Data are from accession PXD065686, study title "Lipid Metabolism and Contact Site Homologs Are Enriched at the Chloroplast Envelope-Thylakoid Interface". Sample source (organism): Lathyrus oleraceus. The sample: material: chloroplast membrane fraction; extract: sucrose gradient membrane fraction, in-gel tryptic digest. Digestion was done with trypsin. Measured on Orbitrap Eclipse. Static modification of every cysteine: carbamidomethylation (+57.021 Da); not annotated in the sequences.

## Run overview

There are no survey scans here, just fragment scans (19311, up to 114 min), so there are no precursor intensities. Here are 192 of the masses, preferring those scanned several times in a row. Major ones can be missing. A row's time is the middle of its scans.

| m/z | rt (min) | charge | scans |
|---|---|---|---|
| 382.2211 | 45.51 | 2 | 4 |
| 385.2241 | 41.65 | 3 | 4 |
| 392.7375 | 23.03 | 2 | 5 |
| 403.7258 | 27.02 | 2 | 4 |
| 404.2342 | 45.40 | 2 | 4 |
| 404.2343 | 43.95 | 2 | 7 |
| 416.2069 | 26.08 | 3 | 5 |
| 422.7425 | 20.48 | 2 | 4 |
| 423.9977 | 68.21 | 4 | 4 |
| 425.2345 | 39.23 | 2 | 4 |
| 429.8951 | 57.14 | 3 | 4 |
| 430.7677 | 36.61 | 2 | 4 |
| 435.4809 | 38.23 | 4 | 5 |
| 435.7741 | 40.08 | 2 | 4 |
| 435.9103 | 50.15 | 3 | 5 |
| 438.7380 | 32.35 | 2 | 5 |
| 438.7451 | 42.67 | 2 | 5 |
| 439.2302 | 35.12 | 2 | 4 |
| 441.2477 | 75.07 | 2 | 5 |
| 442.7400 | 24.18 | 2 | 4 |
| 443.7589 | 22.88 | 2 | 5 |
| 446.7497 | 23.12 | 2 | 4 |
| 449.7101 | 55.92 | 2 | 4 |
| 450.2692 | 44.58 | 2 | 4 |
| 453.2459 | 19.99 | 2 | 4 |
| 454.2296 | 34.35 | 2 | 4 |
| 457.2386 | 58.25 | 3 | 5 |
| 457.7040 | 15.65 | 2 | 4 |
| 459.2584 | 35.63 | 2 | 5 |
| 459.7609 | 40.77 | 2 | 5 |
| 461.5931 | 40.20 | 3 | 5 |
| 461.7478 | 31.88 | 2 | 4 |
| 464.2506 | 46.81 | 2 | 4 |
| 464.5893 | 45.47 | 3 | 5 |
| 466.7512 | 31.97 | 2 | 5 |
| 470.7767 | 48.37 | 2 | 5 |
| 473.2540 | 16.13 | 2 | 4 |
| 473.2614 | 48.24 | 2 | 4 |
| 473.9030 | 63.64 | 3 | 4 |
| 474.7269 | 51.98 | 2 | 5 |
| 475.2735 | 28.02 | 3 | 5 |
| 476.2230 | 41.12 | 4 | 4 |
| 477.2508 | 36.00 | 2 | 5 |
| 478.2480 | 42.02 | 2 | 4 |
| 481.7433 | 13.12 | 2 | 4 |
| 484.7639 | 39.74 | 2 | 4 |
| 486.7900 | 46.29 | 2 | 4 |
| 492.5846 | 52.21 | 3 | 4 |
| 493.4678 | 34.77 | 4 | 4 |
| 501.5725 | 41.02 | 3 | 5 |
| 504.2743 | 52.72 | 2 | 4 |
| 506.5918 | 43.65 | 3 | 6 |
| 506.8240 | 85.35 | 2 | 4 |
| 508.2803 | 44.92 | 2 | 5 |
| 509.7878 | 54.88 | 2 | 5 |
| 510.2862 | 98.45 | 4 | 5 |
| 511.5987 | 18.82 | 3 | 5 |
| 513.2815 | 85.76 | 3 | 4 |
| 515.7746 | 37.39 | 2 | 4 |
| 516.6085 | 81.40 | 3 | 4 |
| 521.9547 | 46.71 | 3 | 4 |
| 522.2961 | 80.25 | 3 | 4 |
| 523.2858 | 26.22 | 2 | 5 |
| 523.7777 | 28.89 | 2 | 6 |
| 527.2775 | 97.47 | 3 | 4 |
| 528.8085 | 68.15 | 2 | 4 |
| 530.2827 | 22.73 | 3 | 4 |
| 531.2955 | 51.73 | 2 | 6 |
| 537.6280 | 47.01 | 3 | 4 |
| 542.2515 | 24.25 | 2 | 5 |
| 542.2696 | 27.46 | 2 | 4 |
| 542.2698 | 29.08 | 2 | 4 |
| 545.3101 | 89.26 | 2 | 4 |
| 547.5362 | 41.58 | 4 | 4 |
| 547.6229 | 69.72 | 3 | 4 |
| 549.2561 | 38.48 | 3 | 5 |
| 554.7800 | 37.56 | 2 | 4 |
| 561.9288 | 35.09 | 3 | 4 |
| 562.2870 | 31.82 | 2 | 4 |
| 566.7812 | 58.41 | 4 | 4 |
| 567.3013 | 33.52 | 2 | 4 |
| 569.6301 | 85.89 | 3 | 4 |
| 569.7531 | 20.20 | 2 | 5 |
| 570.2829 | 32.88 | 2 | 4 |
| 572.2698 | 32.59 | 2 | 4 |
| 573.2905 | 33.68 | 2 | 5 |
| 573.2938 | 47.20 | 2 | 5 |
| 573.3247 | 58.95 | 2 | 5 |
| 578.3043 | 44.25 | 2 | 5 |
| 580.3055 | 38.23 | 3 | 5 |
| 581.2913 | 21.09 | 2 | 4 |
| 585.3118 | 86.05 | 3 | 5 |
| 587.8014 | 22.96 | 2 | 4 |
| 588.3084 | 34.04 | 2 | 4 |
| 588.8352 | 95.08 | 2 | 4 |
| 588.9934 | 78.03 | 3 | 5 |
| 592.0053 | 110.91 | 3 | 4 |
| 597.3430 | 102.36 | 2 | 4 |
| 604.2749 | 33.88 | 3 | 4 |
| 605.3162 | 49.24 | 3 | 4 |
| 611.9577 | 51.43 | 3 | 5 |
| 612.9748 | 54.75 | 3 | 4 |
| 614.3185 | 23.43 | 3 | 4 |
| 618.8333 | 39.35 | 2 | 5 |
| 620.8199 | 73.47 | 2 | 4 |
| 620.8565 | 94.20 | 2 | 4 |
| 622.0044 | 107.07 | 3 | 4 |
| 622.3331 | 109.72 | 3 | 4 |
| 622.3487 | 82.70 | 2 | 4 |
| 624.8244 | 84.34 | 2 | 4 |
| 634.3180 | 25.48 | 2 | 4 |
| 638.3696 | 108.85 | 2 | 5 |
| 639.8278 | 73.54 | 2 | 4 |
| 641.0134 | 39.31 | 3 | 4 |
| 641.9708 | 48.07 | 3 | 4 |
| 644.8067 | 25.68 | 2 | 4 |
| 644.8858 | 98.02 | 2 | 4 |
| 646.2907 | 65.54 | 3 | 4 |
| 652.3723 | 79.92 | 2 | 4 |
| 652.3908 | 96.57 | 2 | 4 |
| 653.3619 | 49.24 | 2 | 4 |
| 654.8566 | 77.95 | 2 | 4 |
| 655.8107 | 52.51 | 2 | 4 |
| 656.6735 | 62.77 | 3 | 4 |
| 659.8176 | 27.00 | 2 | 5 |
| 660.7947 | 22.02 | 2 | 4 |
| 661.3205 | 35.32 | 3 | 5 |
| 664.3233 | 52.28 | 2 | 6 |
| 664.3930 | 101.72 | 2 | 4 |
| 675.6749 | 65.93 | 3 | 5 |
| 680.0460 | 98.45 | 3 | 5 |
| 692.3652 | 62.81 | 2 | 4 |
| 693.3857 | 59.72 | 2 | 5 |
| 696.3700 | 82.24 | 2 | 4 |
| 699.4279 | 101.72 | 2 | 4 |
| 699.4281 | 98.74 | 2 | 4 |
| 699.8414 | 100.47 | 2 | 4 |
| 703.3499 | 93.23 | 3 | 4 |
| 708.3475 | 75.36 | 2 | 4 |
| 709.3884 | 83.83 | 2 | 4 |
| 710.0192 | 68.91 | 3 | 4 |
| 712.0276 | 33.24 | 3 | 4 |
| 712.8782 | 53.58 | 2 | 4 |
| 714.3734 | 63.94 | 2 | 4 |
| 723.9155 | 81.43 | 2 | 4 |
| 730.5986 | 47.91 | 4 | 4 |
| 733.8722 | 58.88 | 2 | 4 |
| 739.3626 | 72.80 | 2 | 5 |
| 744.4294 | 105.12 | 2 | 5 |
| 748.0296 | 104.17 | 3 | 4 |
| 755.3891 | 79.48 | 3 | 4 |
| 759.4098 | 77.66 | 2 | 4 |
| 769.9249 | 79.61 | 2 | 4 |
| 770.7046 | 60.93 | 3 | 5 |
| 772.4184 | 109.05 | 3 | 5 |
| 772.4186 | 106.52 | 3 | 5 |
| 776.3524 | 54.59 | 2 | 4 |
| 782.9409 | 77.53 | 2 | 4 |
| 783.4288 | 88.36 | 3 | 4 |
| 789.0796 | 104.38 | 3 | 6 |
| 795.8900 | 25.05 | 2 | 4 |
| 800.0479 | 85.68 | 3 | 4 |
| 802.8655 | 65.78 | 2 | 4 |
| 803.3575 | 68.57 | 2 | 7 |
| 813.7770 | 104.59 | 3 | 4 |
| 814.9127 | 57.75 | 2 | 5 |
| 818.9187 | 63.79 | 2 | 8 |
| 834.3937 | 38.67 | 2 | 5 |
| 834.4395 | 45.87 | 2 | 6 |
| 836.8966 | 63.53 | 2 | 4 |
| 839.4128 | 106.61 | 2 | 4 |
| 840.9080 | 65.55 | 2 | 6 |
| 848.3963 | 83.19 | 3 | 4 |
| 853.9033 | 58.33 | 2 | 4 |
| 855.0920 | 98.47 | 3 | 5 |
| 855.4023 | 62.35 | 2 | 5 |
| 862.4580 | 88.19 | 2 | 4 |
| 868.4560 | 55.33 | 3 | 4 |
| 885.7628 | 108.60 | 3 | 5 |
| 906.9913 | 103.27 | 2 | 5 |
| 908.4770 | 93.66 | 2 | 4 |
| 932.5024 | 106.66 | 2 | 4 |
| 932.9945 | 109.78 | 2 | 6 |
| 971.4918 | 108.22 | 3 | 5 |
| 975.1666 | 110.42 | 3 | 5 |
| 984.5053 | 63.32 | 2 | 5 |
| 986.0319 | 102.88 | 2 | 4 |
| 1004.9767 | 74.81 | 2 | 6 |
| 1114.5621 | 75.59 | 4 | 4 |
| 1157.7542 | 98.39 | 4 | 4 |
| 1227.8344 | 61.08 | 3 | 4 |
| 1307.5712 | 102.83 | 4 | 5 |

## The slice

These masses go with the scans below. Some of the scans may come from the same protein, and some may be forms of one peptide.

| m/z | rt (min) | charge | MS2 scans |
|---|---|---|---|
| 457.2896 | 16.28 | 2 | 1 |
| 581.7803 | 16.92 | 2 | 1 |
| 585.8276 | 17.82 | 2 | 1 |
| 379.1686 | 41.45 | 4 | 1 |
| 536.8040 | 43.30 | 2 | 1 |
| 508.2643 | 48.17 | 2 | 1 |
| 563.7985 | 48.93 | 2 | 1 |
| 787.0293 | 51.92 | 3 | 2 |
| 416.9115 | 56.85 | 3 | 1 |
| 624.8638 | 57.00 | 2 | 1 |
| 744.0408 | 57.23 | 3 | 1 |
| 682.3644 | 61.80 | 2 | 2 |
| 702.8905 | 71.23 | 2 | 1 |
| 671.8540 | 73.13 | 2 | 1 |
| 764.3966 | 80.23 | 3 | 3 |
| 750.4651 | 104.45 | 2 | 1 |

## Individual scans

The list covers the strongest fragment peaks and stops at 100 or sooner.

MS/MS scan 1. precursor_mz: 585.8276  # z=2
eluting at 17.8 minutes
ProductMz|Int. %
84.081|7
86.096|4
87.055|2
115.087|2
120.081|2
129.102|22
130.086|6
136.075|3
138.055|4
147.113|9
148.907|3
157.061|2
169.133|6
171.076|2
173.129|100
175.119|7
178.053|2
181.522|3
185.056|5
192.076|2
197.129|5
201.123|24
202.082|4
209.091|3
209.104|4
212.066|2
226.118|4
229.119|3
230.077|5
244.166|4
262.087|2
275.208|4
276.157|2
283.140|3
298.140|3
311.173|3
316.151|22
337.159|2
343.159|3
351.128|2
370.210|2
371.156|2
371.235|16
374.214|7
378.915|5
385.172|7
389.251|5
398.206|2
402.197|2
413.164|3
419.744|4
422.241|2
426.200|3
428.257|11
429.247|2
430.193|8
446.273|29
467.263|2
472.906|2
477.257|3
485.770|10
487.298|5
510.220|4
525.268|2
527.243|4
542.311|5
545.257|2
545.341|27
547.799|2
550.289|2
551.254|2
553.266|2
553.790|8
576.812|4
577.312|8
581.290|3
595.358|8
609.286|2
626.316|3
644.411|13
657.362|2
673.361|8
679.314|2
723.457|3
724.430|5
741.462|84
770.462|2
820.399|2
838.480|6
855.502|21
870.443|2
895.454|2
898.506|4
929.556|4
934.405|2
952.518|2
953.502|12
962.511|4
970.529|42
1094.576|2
What each peak is: imm(K-17) = 84.081 | imm(L/I) = 86.096 | imm(N) = 87.055 | y1-18 = 129.102 | y1-17 = 130.086 | y1 = 147.113 | internal PV-28 = 169.133 | a2 = 173.129 | internal PV = 197.129 | b2 = 201.123 | internal DN-28 = 202.082 | internal LD = 229.119 | internal DN = 230.077 | y2 = 275.208 | b3-18 = 298.140 | internal NPV = 311.173 | b3 = 316.151 | internal LDN = 343.159 | internal VVGN = 370.210 | y7^2 = 371.235 | y3 = 389.251 | a4 = 402.197 | b4-17 = 413.164 | y8-17^2 = 419.744 | internal DNPV = 426.200 | y8^2 = 428.257 | y4-17 = 429.247 | b4 = 430.193 | y4 = 446.273 | internal PVVGN = 467.263 | y9-17^2 = 477.257 | y9^2 = 485.770 | b5-17 = 510.220 | b5 = 527.243 | y10^2 = 542.311 | y5 = 545.341 | prec-17^2 = 577.312 | internal PVVGNK = 595.358 | b6-17 = 609.286 | b6 = 626.316 | y6 = 644.411 | y7-17 = 724.430 | y7 = 741.462 | y8-17 = 838.480 | y8 = 855.502 | y9-18 = 952.518 | y9-17 = 953.502 | y9 = 970.529
Best match: SLDNPVVGNKK (almost certain)
Protein: Urease accessory protein UreH-like transmembrane domain-containing protein (KIW84_074132, A0A9D5A014)

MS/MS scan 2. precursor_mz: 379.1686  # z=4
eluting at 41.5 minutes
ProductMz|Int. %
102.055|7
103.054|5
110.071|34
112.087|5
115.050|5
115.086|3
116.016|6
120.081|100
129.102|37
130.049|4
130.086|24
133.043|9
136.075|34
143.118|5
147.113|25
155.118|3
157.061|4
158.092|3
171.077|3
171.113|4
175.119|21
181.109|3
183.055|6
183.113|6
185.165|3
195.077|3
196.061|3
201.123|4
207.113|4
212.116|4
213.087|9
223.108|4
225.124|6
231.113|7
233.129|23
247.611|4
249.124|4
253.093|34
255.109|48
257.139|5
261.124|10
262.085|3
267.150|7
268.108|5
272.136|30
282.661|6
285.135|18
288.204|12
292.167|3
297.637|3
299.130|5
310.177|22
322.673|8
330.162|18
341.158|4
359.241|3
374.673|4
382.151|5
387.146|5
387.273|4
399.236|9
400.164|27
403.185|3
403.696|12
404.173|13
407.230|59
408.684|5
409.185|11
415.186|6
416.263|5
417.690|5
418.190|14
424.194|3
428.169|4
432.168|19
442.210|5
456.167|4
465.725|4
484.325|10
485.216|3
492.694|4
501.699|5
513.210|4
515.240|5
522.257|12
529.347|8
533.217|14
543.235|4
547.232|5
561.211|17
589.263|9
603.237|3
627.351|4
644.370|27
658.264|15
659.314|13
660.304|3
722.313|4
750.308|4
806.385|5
What each peak is: imm(E) = 102.055 | imm(H) = 110.071 | imm(R-17) = 112.087 | imm(F) = 120.081 | y1-18 = 129.102 | y1-17 = 130.086 | imm(C(cam)) = 133.043 | imm(Y) = 136.075 | y1 = 147.113 | internal DP = 213.087 | internal PY-28 = 233.129 | internal HD = 253.093 | b2-17 = 255.109 | internal FH-28 = 257.139 | internal PY = 261.124 | b2 = 272.136 | internal FH = 285.135 | y2-18 = 292.167 | y2 = 310.177 | y5^2 = 330.162 | internal FHD = 400.164 | y6^2 = 403.696 | a3 = 404.173 | y3 = 407.230 | b3 = 432.168 | internal HDPY = 513.210 | y4 = 522.257 | a4 = 533.217 | internal FFHD = 547.232 | b4 = 561.211 | y5 = 659.314 | y6 = 806.385
Best match: DRCEFFHDPYK (almost certain)
Protein: Single-stranded DNA-binding protein WHY1, chloroplastic (KIW84_043919, A0A9D4XJA7)

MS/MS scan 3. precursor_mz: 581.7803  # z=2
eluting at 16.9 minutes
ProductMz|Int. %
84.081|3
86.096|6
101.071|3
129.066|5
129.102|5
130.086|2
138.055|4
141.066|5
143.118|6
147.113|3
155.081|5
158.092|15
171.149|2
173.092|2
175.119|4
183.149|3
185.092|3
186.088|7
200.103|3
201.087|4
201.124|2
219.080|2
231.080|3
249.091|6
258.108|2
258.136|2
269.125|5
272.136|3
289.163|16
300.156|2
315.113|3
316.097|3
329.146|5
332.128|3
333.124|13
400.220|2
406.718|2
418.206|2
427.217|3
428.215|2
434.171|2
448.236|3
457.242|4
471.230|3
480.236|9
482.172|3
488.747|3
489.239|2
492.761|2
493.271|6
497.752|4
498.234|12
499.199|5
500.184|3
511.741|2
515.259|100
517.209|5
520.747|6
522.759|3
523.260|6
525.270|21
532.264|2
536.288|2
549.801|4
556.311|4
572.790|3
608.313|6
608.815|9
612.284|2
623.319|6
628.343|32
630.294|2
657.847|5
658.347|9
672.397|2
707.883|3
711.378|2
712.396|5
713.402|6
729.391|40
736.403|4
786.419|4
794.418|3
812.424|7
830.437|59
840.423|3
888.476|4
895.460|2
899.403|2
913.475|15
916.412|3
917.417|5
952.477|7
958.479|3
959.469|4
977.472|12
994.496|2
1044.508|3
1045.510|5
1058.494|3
What each peak is: imm(L/I) = 86.096 | a2 = 158.092 | y1 = 175.119 | b2 = 186.088 | internal AM(+15.99) = 219.080 | internal M(+15.99)T-18 = 231.080 | internal M(+15.99)T = 249.091 | b3-64 = 269.125 | y2-17 = 272.136 | y2 = 289.163 | b3-18 = 315.113 | b3-17 = 316.097 | b3 = 333.124 | y7-18^2 = 406.718 | y3 = 418.206 | b4 = 434.171 | y8-18^2 = 480.236 | y8^2 = 489.239 | y4-17 = 498.234 | y4 = 515.259 | b5-18 = 517.209 | y5 = 628.343 | b6-18 = 630.294 | y6-18 = 711.378 | y6 = 729.391 | y7-18 = 812.424 | y7 = 830.437 | y8-64 = 913.475 | y8-18 = 959.469 | y8 = 977.472
Best match: NAM(+15.99)TTLPENR (almost certain)
Protein: Photosynthetic NDH subunit of lumenal location 2 (KIW84_023471, A0A9D4YFL2)
Likely also present: KAGAEVVGISGDNTASHK, charge 3, m/z 580.97; its peaks: y1 = 147.113 | b5 = 457.242 | b6 = 556.311 | b8 = 712.396 | y9 = 916.412

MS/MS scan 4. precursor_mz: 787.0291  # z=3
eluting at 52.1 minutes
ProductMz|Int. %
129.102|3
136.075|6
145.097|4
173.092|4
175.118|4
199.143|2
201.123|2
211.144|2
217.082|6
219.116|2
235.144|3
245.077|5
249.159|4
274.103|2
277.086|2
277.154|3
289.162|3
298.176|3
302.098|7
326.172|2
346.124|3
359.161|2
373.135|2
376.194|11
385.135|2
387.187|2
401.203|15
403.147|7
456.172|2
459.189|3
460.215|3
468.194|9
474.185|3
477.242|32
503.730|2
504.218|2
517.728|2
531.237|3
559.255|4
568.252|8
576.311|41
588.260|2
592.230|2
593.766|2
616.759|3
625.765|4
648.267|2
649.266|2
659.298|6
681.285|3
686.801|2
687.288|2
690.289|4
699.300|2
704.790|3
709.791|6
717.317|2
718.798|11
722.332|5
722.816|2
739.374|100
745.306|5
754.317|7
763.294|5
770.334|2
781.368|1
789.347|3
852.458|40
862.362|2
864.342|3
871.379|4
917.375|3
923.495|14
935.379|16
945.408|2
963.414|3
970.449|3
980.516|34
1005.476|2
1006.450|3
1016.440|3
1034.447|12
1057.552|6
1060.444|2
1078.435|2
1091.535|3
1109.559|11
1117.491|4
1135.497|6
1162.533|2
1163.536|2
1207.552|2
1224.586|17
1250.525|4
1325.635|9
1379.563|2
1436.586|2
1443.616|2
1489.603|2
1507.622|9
What each peak is: imm(Y) = 136.075 | a2 = 145.097 | b2 = 173.092 | y1 = 175.118 | internal VT = 201.123 | internal TD = 217.082 | internal DE = 245.077 | internal IY-28 = 249.159 | internal EM(+15.99) = 277.086 | internal IY = 277.154 | y2 = 289.162 | internal DEG = 302.098 | internal TDE = 346.124 | internal DEGA = 373.135 | y3 = 376.194 | b4-18 = 385.135 | b4 = 403.147 | b9-18^2 = 459.189 | y4-17 = 460.215 | b9^2 = 468.194 | y4 = 477.242 | b10^2 = 517.728 | b5 = 531.237 | b11^2 = 568.252 | y5 = 576.311 | b6 = 588.260 | b12-18^2 = 616.759 | b12^2 = 625.765 | b7 = 659.298 | b13-18^2 = 681.285 | b13^2 = 690.289 | b14-18^2 = 709.791 | b14^2 = 718.798 | y6 = 739.374 | b15-18^2 = 745.306 | b15^2 = 754.317 | b8-18 = 770.334 | y7 = 852.458 | b9-64 = 871.379 | b9-18 = 917.375 | y8 = 923.495 | b9 = 935.379 | y18-17^2 = 970.449 | y9 = 980.516 | a10 = 1006.450 | b10-18 = 1016.440 | b10 = 1034.447 | y10 = 1109.559 | b11-18 = 1117.491 | b11 = 1135.497 | y11-17 = 1207.552 | y11 = 1224.586 | b12 = 1250.525 | y12 = 1325.635 | b13 = 1379.563 | b14 = 1436.586 | b15-64 = 1443.616 | b15-18 = 1489.603 | b15 = 1507.622
Best match: ATDDKGAEM(+15.99)VTDEGAIYVTSNR (almost certain)
Protein: Photosynthesis system II assembly factor Ycf48/Hcf136-like domain-containing protein (KIW84_074030, A0A9D4ZY36)

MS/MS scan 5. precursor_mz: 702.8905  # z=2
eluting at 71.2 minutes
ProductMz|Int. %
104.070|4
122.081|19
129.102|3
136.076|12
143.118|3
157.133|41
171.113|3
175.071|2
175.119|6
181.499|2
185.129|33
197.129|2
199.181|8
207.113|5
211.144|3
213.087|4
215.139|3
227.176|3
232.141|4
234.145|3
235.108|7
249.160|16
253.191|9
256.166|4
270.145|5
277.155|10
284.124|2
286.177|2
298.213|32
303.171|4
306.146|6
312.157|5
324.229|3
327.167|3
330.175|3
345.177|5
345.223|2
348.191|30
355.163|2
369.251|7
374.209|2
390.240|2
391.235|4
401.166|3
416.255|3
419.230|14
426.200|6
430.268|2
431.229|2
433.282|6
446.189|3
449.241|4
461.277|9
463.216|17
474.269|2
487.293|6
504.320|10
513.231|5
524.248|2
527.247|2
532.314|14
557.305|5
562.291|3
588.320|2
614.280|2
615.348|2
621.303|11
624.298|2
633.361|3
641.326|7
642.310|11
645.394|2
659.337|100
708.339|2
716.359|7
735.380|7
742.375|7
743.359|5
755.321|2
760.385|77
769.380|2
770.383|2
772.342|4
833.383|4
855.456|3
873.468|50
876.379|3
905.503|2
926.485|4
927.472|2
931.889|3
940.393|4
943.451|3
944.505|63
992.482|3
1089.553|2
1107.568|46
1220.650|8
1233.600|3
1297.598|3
What each peak is: y1-18 = 129.102 | imm(Y) = 136.076 | a2 = 157.133 | b2 = 185.129 | internal PV = 197.129 | internal LL-28 = 199.181 | internal YA-28 = 207.113 | internal IT = 215.139 | internal LL = 227.176 | y2 = 234.145 | internal YA = 235.108 | internal LY-28 = 249.160 | internal LY = 277.155 | internal AIT = 286.177 | b3 = 298.213 | internal PVD = 312.157 | y6^2 = 330.175 | y3 = 348.191 | internal LLY = 390.240 | internal PVDN = 426.200 | a4 = 433.282 | y4-17 = 446.189 | internal YAIT = 449.241 | b4 = 461.277 | y4 = 463.216 | a5 = 504.320 | internal PVDNS = 513.231 | b5 = 532.314 | y6-18 = 641.326 | y6-17 = 642.310 | b6 = 645.394 | y6 = 659.337 | y7-18 = 742.375 | y7-17 = 743.359 | y7 = 760.385 | y8-18 = 855.456 | y8 = 873.468 | y9-17 = 927.472 | y9 = 944.505 | y10-18 = 1089.553 | y10 = 1107.568 | y11 = 1220.650
Best match: ALLYAITPVDNSK (almost certain)
Protein: Transmembrane protein (KIW84_060497, A0A9D4W0B2)

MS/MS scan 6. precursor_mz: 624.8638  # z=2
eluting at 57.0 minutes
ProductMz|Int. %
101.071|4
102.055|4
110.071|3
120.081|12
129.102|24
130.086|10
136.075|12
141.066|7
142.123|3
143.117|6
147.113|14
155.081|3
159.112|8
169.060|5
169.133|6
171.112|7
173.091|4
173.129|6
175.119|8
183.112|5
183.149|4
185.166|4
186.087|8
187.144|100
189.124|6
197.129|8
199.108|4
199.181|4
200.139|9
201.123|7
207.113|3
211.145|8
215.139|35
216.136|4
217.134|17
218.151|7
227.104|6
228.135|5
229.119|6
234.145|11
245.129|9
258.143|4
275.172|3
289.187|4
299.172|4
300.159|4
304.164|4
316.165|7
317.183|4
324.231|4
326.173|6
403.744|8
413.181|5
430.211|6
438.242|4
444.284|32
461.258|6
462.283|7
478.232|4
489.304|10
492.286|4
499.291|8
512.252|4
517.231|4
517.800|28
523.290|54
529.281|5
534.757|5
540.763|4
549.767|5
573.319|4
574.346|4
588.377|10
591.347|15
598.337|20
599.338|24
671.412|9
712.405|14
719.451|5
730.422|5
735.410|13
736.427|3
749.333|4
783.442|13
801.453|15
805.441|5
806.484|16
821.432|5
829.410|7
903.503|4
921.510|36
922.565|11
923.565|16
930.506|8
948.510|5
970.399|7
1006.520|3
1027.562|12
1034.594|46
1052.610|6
What each peak is: imm(F) = 120.081 | y1-18 = 129.102 | y1-17 = 130.086 | y1 = 147.113 | internal LS-28 = 173.129 | internal LS-18 = 183.112 | internal PL-28 = 183.149 | a2 = 187.144 | b2-18 = 197.129 | internal LS = 201.123 | internal PL = 211.145 | b2 = 215.139 | y2-18 = 216.136 | internal FP-28 = 217.134 | internal ID = 229.119 | y2 = 234.145 | internal FP = 245.129 | y7^2 = 403.744 | y4 = 444.284 | y8^2 = 461.258 | internal DSKF = 478.232 | b9-18^2 = 499.291 | y9^2 = 517.800 | y10^2 = 574.346 | y5 = 591.347 | y6 = 719.451 | b7 = 805.441 | y7 = 806.484 | y8-18 = 903.503 | y8 = 921.510 | y9 = 1034.594
Best match: TIIDSKFPLSK (almost certain)
Protein: Enoyl reductase (ER) domain-containing protein (KIW84_074707, A0A9D5A093)

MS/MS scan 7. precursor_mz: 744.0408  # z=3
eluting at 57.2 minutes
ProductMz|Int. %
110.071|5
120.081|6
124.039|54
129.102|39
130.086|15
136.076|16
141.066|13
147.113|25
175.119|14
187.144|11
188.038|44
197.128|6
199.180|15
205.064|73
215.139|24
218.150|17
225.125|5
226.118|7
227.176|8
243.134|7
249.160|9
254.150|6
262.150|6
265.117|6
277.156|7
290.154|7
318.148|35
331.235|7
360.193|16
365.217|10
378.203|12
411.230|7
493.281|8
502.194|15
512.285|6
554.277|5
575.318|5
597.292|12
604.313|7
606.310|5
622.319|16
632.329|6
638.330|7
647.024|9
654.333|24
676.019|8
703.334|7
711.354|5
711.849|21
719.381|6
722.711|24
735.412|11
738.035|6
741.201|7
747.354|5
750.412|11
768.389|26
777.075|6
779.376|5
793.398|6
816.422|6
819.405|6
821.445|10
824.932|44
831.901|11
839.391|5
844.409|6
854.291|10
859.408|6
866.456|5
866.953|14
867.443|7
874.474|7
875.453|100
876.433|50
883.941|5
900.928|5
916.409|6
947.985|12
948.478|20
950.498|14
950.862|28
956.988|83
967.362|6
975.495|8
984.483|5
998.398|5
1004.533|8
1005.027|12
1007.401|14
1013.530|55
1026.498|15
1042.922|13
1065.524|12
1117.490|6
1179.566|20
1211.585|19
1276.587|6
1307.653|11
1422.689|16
What each peak is: imm(F) = 120.081 | y1-18 = 129.102 | y1-17 = 130.086 | imm(Y) = 136.076 | b2-64 = 141.066 | y1 = 147.113 | internal TL-28 = 187.144 | internal TL-18 = 197.128 | internal LL-28 = 199.180 | b2 = 205.064 | internal TL = 215.139 | y2 = 218.150 | internal LL = 227.176 | internal IY-28 = 249.160 | b3-64 = 254.150 | internal YT = 265.117 | internal IY = 277.156 | a3 = 290.154 | b3 = 318.148 | internal IYT-18 = 360.193 | y3 = 365.217 | internal IYT = 378.203 | y7^2 = 411.230 | y4 = 493.281 | y5-18 = 604.313 | y5 = 622.319 | y16^3 = 638.330 | y11^2 = 654.333 | y17^3 = 676.019 | y12-17^2 = 703.334 | y12^2 = 711.849 | prec-64^3 = 722.711 | prec-18^3 = 738.035 | y6 = 750.412 | y13^2 = 768.389 | y14-17^2 = 816.422 | y7 = 821.445 | y14^2 = 824.932 | y15-18^2 = 866.456 | y15^2 = 875.453 | y16-18^2 = 947.985 | y16-17^2 = 948.478 | y8 = 950.498 | y16^2 = 956.988 | y17-18^2 = 1004.533 | y17-18^2+i = 1005.027 | y17^2 = 1013.530 | y9 = 1065.524 | y10 = 1179.566 | y11 = 1307.653 | y12 = 1422.689
Best match: GM(+15.99)IYTLLDKNDEAKEQFAK (almost certain)
Protein: Protein SLOW GREEN 1, chloroplastic (KIW84_072198, A0A9D4ZX40)

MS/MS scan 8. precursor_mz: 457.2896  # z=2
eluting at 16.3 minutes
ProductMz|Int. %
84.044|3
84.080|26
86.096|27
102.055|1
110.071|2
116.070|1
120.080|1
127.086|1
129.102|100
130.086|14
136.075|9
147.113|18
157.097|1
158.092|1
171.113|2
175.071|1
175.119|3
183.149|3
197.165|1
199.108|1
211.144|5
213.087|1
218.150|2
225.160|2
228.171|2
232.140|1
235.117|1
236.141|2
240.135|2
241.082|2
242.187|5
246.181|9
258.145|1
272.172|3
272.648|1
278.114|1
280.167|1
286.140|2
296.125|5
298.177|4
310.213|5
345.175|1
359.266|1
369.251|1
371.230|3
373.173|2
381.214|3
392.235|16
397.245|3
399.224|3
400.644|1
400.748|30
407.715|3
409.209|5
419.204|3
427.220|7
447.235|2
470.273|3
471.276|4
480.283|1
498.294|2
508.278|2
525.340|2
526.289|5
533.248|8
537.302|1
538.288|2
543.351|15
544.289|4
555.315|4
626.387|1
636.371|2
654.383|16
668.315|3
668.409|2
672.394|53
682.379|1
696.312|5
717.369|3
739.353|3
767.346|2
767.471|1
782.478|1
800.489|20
What each peak is: imm(E-18) = 84.044 | imm(K-17) = 84.080 | imm(L/I) = 86.096 | imm(E) = 102.055 | y1-18 = 129.102 | y1-17 = 130.086 | y1 = 147.113 | internal PL-28 = 183.149 | internal PL = 211.144 | b2-17 = 225.160 | y2-18 = 228.171 | internal KE-18 = 240.135 | b2 = 242.187 | y2 = 246.181 | internal KE = 258.145 | internal SPL-18 = 280.167 | internal SPL = 298.177 | internal PLV = 310.213 | internal KES = 345.175 | y3 = 359.266 | b3 = 371.230 | y7-17^2 = 392.235 | internal SPLV = 397.245 | y7^2 = 400.748 | internal ESPL = 427.220 | y5-18 = 525.340 | b5-18 = 537.302 | b5-17 = 538.288 | y5 = 543.351 | b5 = 555.315 | y6-18 = 654.383 | y6 = 672.394 | b7 = 767.471 | y7-18 = 782.478 | y7 = 800.489
Best match: IKESPLVK (almost certain)
Protein: Uncharacterized protein (KIW84_023750, A0A9D5B6W1)

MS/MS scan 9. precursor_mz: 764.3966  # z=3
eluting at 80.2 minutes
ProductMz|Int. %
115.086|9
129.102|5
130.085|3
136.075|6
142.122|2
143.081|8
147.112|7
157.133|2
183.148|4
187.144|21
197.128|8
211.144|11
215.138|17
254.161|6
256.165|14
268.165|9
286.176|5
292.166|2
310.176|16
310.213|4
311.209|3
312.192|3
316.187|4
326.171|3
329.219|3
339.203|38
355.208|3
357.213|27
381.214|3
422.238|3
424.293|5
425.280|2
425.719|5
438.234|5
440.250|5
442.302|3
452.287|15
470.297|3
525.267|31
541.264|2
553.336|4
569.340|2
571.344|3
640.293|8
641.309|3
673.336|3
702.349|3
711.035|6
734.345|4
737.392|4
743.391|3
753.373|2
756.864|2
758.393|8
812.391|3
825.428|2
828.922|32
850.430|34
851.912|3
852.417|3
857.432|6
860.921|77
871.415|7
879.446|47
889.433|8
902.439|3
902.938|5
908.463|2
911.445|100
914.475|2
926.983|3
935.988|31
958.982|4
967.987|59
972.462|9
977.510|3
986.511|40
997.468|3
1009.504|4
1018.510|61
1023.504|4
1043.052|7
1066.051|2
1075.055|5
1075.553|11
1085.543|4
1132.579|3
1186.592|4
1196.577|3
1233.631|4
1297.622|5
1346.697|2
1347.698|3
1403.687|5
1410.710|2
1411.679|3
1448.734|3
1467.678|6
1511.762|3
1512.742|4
What each peak is: a2 = 115.086 | y1-18 = 129.102 | y1-17 = 130.085 | imm(Y) = 136.075 | b2 = 143.081 | y1 = 147.112 | internal PL-28 = 183.148 | internal LT-28 = 187.144 | internal LT-18 = 197.128 | internal PL = 211.144 | internal LT = 215.138 | internal PR = 254.161 | b3 = 256.165 | internal ALT-18 = 268.165 | internal ALT = 286.176 | y2-18 = 292.166 | y2 = 310.176 | internal ITP = 312.192 | internal TIT = 316.187 | internal PLD = 326.171 | a4 = 329.219 | b4-18 = 339.203 | internal TPR = 355.208 | b4 = 357.213 | y3 = 381.214 | y8^2 = 425.719 | y4 = 438.234 | a5 = 442.302 | b5-18 = 452.287 | b5 = 470.297 | y5 = 525.267 | internal PLDSGA = 541.264 | b6-18 = 553.336 | b6 = 571.344 | y6 = 640.293 | y13-64^2 = 702.349 | y13^2 = 734.345 | y7 = 753.373 | prec-18^3 = 758.393 | y14^2 = 812.391 | y15-64^2 = 828.922 | y8 = 850.430 | y15-18^2 = 851.912 | y15-18^2+i = 852.417 | y15^2 = 860.921 | y16-64^2 = 879.446 | y16-18^2 = 902.439 | y16-17^2 = 902.938 | y16^2 = 911.445 | y17-64^2 = 935.988 | y17-18^2 = 958.982 | y17^2 = 967.987 | y18-64^2 = 986.511 | y9 = 997.468 | y18-18^2 = 1009.504 | y18^2 = 1018.510 | y19-64^2 = 1043.052 | y19-18^2 = 1066.051 | y19^2 = 1075.055 | y19^2+i = 1075.553 | y13-64 = 1403.687 | y13 = 1467.678
Best match: AALTITPRPPEFM(+15.99)PLDSGAYK (almost certain)
Protein: Single-stranded DNA-binding protein WHY1, chloroplastic (KIW84_043919, A0A9D4XJA7)

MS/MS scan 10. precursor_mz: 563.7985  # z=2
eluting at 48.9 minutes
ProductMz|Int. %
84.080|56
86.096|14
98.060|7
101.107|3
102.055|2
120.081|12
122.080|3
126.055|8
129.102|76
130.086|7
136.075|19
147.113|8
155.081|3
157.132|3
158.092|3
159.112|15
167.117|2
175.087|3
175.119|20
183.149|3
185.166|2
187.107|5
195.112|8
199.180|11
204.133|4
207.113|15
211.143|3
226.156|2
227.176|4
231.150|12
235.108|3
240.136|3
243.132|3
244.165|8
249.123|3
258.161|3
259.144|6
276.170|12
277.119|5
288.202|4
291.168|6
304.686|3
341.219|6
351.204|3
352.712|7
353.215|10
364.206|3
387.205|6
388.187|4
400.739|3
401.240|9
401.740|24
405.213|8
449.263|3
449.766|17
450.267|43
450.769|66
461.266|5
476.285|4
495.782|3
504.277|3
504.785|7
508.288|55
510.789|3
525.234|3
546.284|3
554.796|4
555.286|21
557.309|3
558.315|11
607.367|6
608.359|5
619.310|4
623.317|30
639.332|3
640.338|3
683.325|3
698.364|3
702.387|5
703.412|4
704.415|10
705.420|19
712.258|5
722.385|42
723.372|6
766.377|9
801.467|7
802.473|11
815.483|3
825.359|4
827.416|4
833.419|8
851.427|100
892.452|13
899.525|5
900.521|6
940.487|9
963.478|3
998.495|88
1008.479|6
What each peak is: imm(K-17) = 84.080 | imm(L/I) = 86.096 | a1 = 101.107 | imm(E) = 102.055 | imm(F) = 120.081 | imm(Y) = 136.075 | y1-17 = 158.092 | y1 = 175.119 | internal FE-28 = 249.123 | b2-18 = 258.161 | b2-17 = 259.144 | b2 = 276.170 | internal FE = 277.119 | y2 = 288.202 | b3-18 = 387.205 | b3-17 = 388.187 | b3 = 405.213 | a4 = 476.285 | b4 = 504.277 | y4 = 508.288 | prec-18^2 = 554.796 | prec-17^2 = 555.286 | b5 = 619.310 | y5 = 623.317 | y6 = 722.385 | y7-18 = 833.419 | y7 = 851.427 | y8 = 998.495
Best match: KFEVDGYLR (almost certain)
Protein: Protein SLOW GREEN 1, chloroplastic (KIW84_072198, A0A9D4ZX40)

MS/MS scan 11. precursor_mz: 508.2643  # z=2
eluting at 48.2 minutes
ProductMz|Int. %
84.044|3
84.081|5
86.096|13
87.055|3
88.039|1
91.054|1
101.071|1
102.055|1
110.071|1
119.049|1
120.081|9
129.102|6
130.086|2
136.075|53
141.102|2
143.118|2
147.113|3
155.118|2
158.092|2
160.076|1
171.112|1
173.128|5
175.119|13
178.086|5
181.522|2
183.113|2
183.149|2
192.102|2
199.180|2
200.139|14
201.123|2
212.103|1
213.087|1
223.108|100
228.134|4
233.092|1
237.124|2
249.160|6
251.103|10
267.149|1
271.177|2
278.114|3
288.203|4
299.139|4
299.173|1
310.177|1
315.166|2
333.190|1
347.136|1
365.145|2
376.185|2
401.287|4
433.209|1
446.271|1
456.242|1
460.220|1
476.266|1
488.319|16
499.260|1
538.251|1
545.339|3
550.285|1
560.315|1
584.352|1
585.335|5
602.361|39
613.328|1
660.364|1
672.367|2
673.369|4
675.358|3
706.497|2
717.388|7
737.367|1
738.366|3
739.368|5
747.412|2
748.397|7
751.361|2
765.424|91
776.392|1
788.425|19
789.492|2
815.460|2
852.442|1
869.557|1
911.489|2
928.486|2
What each peak is: imm(L/I) = 86.096 | imm(N) = 87.055 | imm(Y) = 136.075 | y1-17 = 158.092 | internal SL-28 = 173.128 | y1 = 175.119 | internal SL-18 = 183.113 | internal SL = 201.123 | a2 = 223.108 | b2-18 = 233.092 | b2 = 251.103 | y2-17 = 271.177 | internal YN = 278.114 | y2 = 288.203 | internal NSL = 315.166 | internal YNS-18 = 347.136 | internal YNS = 365.145 | y3 = 401.287 | y4 = 488.319 | prec-18^2 = 499.260 | y5-18 = 584.352 | y5-17 = 585.335 | y5 = 602.361 | y6-18 = 747.412 | y6-17 = 748.397 | y6 = 765.424 | y7 = 928.486
Best match: SYYNSLIR (almost certain)
Protein: Uncharacterized protein (KIW84_031071, A0A9D4XPS4)

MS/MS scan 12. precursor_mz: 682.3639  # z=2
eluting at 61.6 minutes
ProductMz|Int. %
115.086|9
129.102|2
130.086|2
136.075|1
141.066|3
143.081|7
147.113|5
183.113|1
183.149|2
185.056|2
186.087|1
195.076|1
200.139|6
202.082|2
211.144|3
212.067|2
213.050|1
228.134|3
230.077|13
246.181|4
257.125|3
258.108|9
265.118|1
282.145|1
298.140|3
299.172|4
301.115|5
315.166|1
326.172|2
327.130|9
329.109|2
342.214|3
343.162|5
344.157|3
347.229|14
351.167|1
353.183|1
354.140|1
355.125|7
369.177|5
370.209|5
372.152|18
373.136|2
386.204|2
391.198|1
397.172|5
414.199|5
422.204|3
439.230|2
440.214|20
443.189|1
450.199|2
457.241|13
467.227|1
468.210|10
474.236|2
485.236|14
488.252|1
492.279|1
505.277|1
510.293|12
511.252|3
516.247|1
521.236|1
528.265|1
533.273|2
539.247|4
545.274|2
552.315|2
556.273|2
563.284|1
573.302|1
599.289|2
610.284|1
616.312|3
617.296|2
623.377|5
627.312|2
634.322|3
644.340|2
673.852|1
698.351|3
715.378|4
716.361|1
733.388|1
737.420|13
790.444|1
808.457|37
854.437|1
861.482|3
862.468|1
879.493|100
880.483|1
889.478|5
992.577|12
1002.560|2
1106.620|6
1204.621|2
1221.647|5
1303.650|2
What each peak is: a2 = 115.086 | y1-18 = 129.102 | y1-17 = 130.086 | imm(Y) = 136.075 | b2 = 143.081 | y1 = 147.113 | internal AN = 186.087 | internal NI-28 = 200.139 | internal DN-28 = 202.082 | internal NI = 228.134 | internal DN = 230.077 | y2 = 246.181 | internal AAN = 257.125 | b3 = 258.108 | internal YT = 265.118 | internal NIA = 299.172 | internal ADN = 301.115 | internal DNI = 343.162 | a4 = 344.157 | y3 = 347.229 | b4-18 = 354.140 | b4-17 = 355.125 | internal NIAA = 370.209 | b4 = 372.152 | internal NLY = 391.198 | internal ADNI = 414.199 | a5 = 457.241 | b5-18 = 467.227 | b5-17 = 468.210 | b5 = 485.236 | y4-18 = 492.279 | y4 = 510.293 | b6-17 = 539.247 | b6 = 556.273 | b7-17 = 610.284 | y5 = 623.377 | b7 = 627.312 | prec-17^2 = 673.852 | y6 = 737.420 | y7-18 = 790.444 | y7 = 808.457 | b9 = 854.437 | y8-18 = 861.482 | y8-17 = 862.468 | y8 = 879.493 | y9 = 992.577 | y10 = 1106.620 | y11-17 = 1204.621 | y11 = 1221.647
Best match: AADNIAANLYTVK (almost certain)
Protein: Photosynthesis system II assembly factor Ycf48/Hcf136-like domain-containing protein (KIW84_074030, A0A9D4ZY36)

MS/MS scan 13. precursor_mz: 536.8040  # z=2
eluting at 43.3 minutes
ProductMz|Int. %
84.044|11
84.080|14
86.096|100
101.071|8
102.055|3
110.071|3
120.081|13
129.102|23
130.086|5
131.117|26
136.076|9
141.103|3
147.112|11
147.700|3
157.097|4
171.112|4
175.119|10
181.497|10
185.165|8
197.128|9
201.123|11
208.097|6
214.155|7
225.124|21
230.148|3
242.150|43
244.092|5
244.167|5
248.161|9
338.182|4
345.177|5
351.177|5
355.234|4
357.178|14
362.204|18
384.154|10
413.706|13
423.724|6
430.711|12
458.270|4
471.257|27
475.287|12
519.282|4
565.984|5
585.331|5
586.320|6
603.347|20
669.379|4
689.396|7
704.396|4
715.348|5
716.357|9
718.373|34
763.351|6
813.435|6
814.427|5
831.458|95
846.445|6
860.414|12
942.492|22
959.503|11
What each peak is: imm(Q-17) = 84.044 | imm(K-17) = 84.080 | imm(L/I) = 86.096 | imm(Q) = 101.071 | y1-18 = 129.102 | y1-17 = 130.086 | y1 = 147.112 | a2 = 214.155 | b2-17 = 225.124 | y2-18 = 230.148 | b2 = 242.150 | internal DQ = 244.092 | y2 = 248.161 | y3-17 = 345.177 | y6-17^2 = 351.177 | b3 = 355.234 | internal QLD = 357.178 | y3 = 362.204 | y8-18^2 = 471.257 | y4 = 475.287 | y5-18 = 585.331 | y5-17 = 586.320 | y5 = 603.347 | y6 = 718.373 | y7-17 = 814.427 | y7 = 831.458 | y8-17 = 942.492
Best match: IQLDQLNTK (almost certain)
Protein: Uncharacterized protein (KIW84_050848, A0A9D4WKU0)

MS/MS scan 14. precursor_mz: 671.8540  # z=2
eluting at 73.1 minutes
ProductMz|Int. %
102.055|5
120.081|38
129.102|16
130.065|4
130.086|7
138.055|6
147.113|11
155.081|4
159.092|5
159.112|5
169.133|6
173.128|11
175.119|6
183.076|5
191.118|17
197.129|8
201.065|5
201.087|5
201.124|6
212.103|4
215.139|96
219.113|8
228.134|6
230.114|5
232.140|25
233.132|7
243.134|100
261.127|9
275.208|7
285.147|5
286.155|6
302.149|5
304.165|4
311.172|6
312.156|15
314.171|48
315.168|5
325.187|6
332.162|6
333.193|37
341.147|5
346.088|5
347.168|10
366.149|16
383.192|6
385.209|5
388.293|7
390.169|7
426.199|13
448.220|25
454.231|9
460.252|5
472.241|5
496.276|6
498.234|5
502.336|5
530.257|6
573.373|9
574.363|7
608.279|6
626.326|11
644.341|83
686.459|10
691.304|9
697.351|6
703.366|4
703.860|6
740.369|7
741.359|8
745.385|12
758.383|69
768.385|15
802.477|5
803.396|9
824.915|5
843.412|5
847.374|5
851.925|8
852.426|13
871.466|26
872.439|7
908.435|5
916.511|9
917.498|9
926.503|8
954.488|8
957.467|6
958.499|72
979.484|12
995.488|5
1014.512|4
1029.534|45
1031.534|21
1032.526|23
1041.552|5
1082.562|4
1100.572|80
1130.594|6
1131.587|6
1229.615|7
What each peak is: imm(E) = 102.055 | y1-18 = 129.102 | y1-17 = 130.086 | y1 = 147.113 | imm(W) = 159.092 | internal PV-28 = 169.133 | internal SI-28 = 173.128 | internal EA-18 = 183.076 | internal PV = 197.129 | internal EA = 201.087 | internal SI = 201.124 | internal NP = 212.103 | a2 = 215.139 | internal IN = 228.134 | internal AAS = 230.114 | b2 = 243.134 | internal NPV = 311.172 | internal PVD = 312.156 | b3 = 314.171 | internal SIN = 315.168 | internal INP = 325.187 | y2 = 333.193 | b4 = 385.209 | internal NPVD = 426.199 | y3 = 448.220 | b5-18 = 454.231 | b5 = 472.241 | internal PVDW = 498.234 | y4-17 = 530.257 | y5-18 = 626.326 | y5 = 644.341 | y6-18 = 740.369 | y6-17 = 741.359 | y6 = 758.383 | y7 = 871.466 | y8 = 958.499 | y9 = 1029.534 | y10-18 = 1082.562 | y10 = 1100.572 | y11 = 1229.615
Best match: LEAASINPVDWK (almost certain)
Protein: Enoyl reductase (ER) domain-containing protein (KIW84_074707, A0A9D5A093)
Likely also present: FAM(+15.99)LETSSVDDDLANLKK, charge 3, m/z 671.67; its peaks: b2 = 219.113 | y2 = 275.208 | b3 = 366.149 | y3 = 388.293 | y4 = 502.336 | y5 = 573.373 | b5 = 608.279 | y6 = 686.459 | y8 = 916.511 | y9 = 1031.534

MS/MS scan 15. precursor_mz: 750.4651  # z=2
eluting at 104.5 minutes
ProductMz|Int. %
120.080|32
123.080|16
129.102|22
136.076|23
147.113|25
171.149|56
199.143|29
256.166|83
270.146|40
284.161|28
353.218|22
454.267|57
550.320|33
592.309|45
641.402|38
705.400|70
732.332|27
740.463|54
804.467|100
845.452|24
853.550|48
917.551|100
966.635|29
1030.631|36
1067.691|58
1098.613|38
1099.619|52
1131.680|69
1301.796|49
What each peak is: y1-18 = 129.102 | y1 = 147.113 | a2 = 171.149 | b2 = 199.143 | b3 = 256.166 | y6 = 592.309 | y7-64 = 641.402 | y7 = 705.400 | y8-64 = 740.463 | y8 = 804.467 | y9-64 = 853.550 | y9 = 917.551 | y10-64 = 966.635 | y10 = 1030.631 | y11-64 = 1067.691 | y11 = 1131.680 | y13 = 1301.796
Best match: VVGITLLVIGAM(+15.99)GIK (almost certain)
Protein: Urease accessory protein UreH-like transmembrane domain-containing protein (KIW84_074132, A0A9D5A014)

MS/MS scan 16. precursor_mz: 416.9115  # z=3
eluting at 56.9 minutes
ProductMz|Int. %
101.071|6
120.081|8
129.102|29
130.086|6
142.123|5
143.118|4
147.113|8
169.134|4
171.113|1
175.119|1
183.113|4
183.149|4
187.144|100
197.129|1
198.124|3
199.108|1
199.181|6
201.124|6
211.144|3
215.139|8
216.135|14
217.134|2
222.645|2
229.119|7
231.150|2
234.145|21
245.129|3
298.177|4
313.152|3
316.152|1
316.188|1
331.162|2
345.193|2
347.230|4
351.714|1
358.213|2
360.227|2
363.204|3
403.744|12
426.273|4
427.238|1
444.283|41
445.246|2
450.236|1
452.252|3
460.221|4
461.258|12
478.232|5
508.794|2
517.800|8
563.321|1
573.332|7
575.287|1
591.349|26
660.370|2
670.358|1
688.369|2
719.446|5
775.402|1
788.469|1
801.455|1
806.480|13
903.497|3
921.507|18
Same neutral mass as scan 6, at another charge and at about the same time. Recurring here: that scan's y4, y5, y6, y7, y7^2, y8, y8^2 and y9^2.
What each peak is: imm(F) = 120.081 | y1-18 = 129.102 | y1-17 = 130.086 | y1 = 147.113 | internal LS-18 = 183.113 | internal PL-28 = 183.149 | a2 = 187.144 | b2-18 = 197.129 | internal LS = 201.124 | internal PL = 211.144 | b2 = 215.139 | y2-18 = 216.135 | internal FP-28 = 217.134 | y4^2 = 222.645 | internal ID = 229.119 | y2 = 234.145 | internal FP = 245.129 | internal PLS = 298.177 | internal DSK-18 = 313.152 | internal IDS = 316.152 | internal DSK = 331.162 | internal SKF-18 = 345.193 | y3 = 347.230 | y6-17^2 = 351.714 | internal FPL = 358.213 | y6^2 = 360.227 | internal SKF = 363.204 | y7^2 = 403.744 | y4-18 = 426.273 | y4 = 444.283 | internal FPLS = 445.246 | y8-18^2 = 452.252 | y8^2 = 461.258 | internal DSKF = 478.232 | y9-18^2 = 508.794 | y9^2 = 517.800 | y5 = 591.349 | y6 = 719.446 | y7-18 = 788.469 | y7 = 806.480 | y8-18 = 903.497 | y8 = 921.507
Best match: TIIDSKFPLSK (almost certain)
Protein: Enoyl reductase (ER) domain-containing protein (KIW84_074707, A0A9D5A093)

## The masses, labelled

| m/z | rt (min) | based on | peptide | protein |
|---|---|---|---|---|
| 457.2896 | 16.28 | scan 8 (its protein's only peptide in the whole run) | IKESPLVK | Uncharacterized protein (A0A9D5B6W1) (rests on one peptide) |
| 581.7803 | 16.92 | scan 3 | NAM(+15.99)TTLPENR | Photosynthetic NDH subunit of lumenal location 2 (A0A9D4YFL2) |
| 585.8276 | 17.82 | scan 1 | SLDNPVVGNKK | Urease accessory protein UreH-like transmembrane domain-containing protein (A0A9D5A014) |
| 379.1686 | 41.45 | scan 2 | DRCEFFHDPYK | Single-stranded DNA-binding protein WHY1, chloroplastic (A0A9D4XJA7) |
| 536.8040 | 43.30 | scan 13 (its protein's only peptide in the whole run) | IQLDQLNTK | Uncharacterized protein (A0A9D4WKU0) (rests on one peptide) |
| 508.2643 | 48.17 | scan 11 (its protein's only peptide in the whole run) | SYYNSLIR | Uncharacterized protein (A0A9D4XPS4) (rests on one peptide) |
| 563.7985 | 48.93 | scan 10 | KFEVDGYLR | Protein SLOW GREEN 1, chloroplastic (A0A9D4ZX40) |
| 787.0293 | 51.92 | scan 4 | ATDDKGAEM(+15.99)VTDEGAIYVTSNR | Photosynthesis system II assembly factor Ycf48/Hcf136-like domain-containing protein (A0A9D4ZY36) |
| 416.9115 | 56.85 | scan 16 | TIIDSKFPLSK | Enoyl reductase (ER) domain-containing protein (A0A9D5A093) |
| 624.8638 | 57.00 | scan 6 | TIIDSKFPLSK | Enoyl reductase (ER) domain-containing protein (A0A9D5A093) |
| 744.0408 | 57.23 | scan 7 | GM(+15.99)IYTLLDKNDEAKEQFAK | Protein SLOW GREEN 1, chloroplastic (A0A9D4ZX40) |
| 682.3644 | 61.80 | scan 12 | AADNIAANLYTVK | Photosynthesis system II assembly factor Ycf48/Hcf136-like domain-containing protein (A0A9D4ZY36) |
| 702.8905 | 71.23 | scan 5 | ALLYAITPVDNSK | Transmembrane protein (A0A9D4W0B2) |
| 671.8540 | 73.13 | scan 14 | LEAASINPVDWK | Enoyl reductase (ER) domain-containing protein (A0A9D5A093) |
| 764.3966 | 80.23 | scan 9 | AALTITPRPPEFM(+15.99)PLDSGAYK | Single-stranded DNA-binding protein WHY1, chloroplastic (A0A9D4XJA7) |
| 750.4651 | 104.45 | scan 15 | VVGITLLVIGAM(+15.99)GIK | Urease accessory protein UreH-like transmembrane domain-containing protein (A0A9D5A014) |

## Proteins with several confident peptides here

- Scans 1 and 15: 2 peptides of Urease accessory protein UreH-like transmembrane domain-containing protein (KIW84_074132, A0A9D5A014). These scans cover residues 226-240 and 264-274 of its 375 residues.
- Scans 2 and 9: 2 peptides of Single-stranded DNA-binding protein WHY1, chloroplastic (KIW84_043919, A0A9D4XJA7). These scans cover residues 95-115 and 160-170 of its 270 residues.
- Scans 4 and 12: 2 peptides of Photosynthesis system II assembly factor Ycf48/Hcf136-like domain-containing protein (KIW84_074030, A0A9D4ZY36). These scans cover residues 185-206 and 361-373 of its 394 residues.
- Scans 6, 14 and 16: 2 peptides of Enoyl reductase (ER) domain-containing protein (KIW84_074707, A0A9D5A093). These scans cover residues 40-51 and 299-309 of its 330 residues.
- Scans 7 and 10: 2 peptides of Protein SLOW GREEN 1, chloroplastic (KIW84_072198, A0A9D4ZX40). These scans cover residues 294-312 and 320-328 of its 342 residues.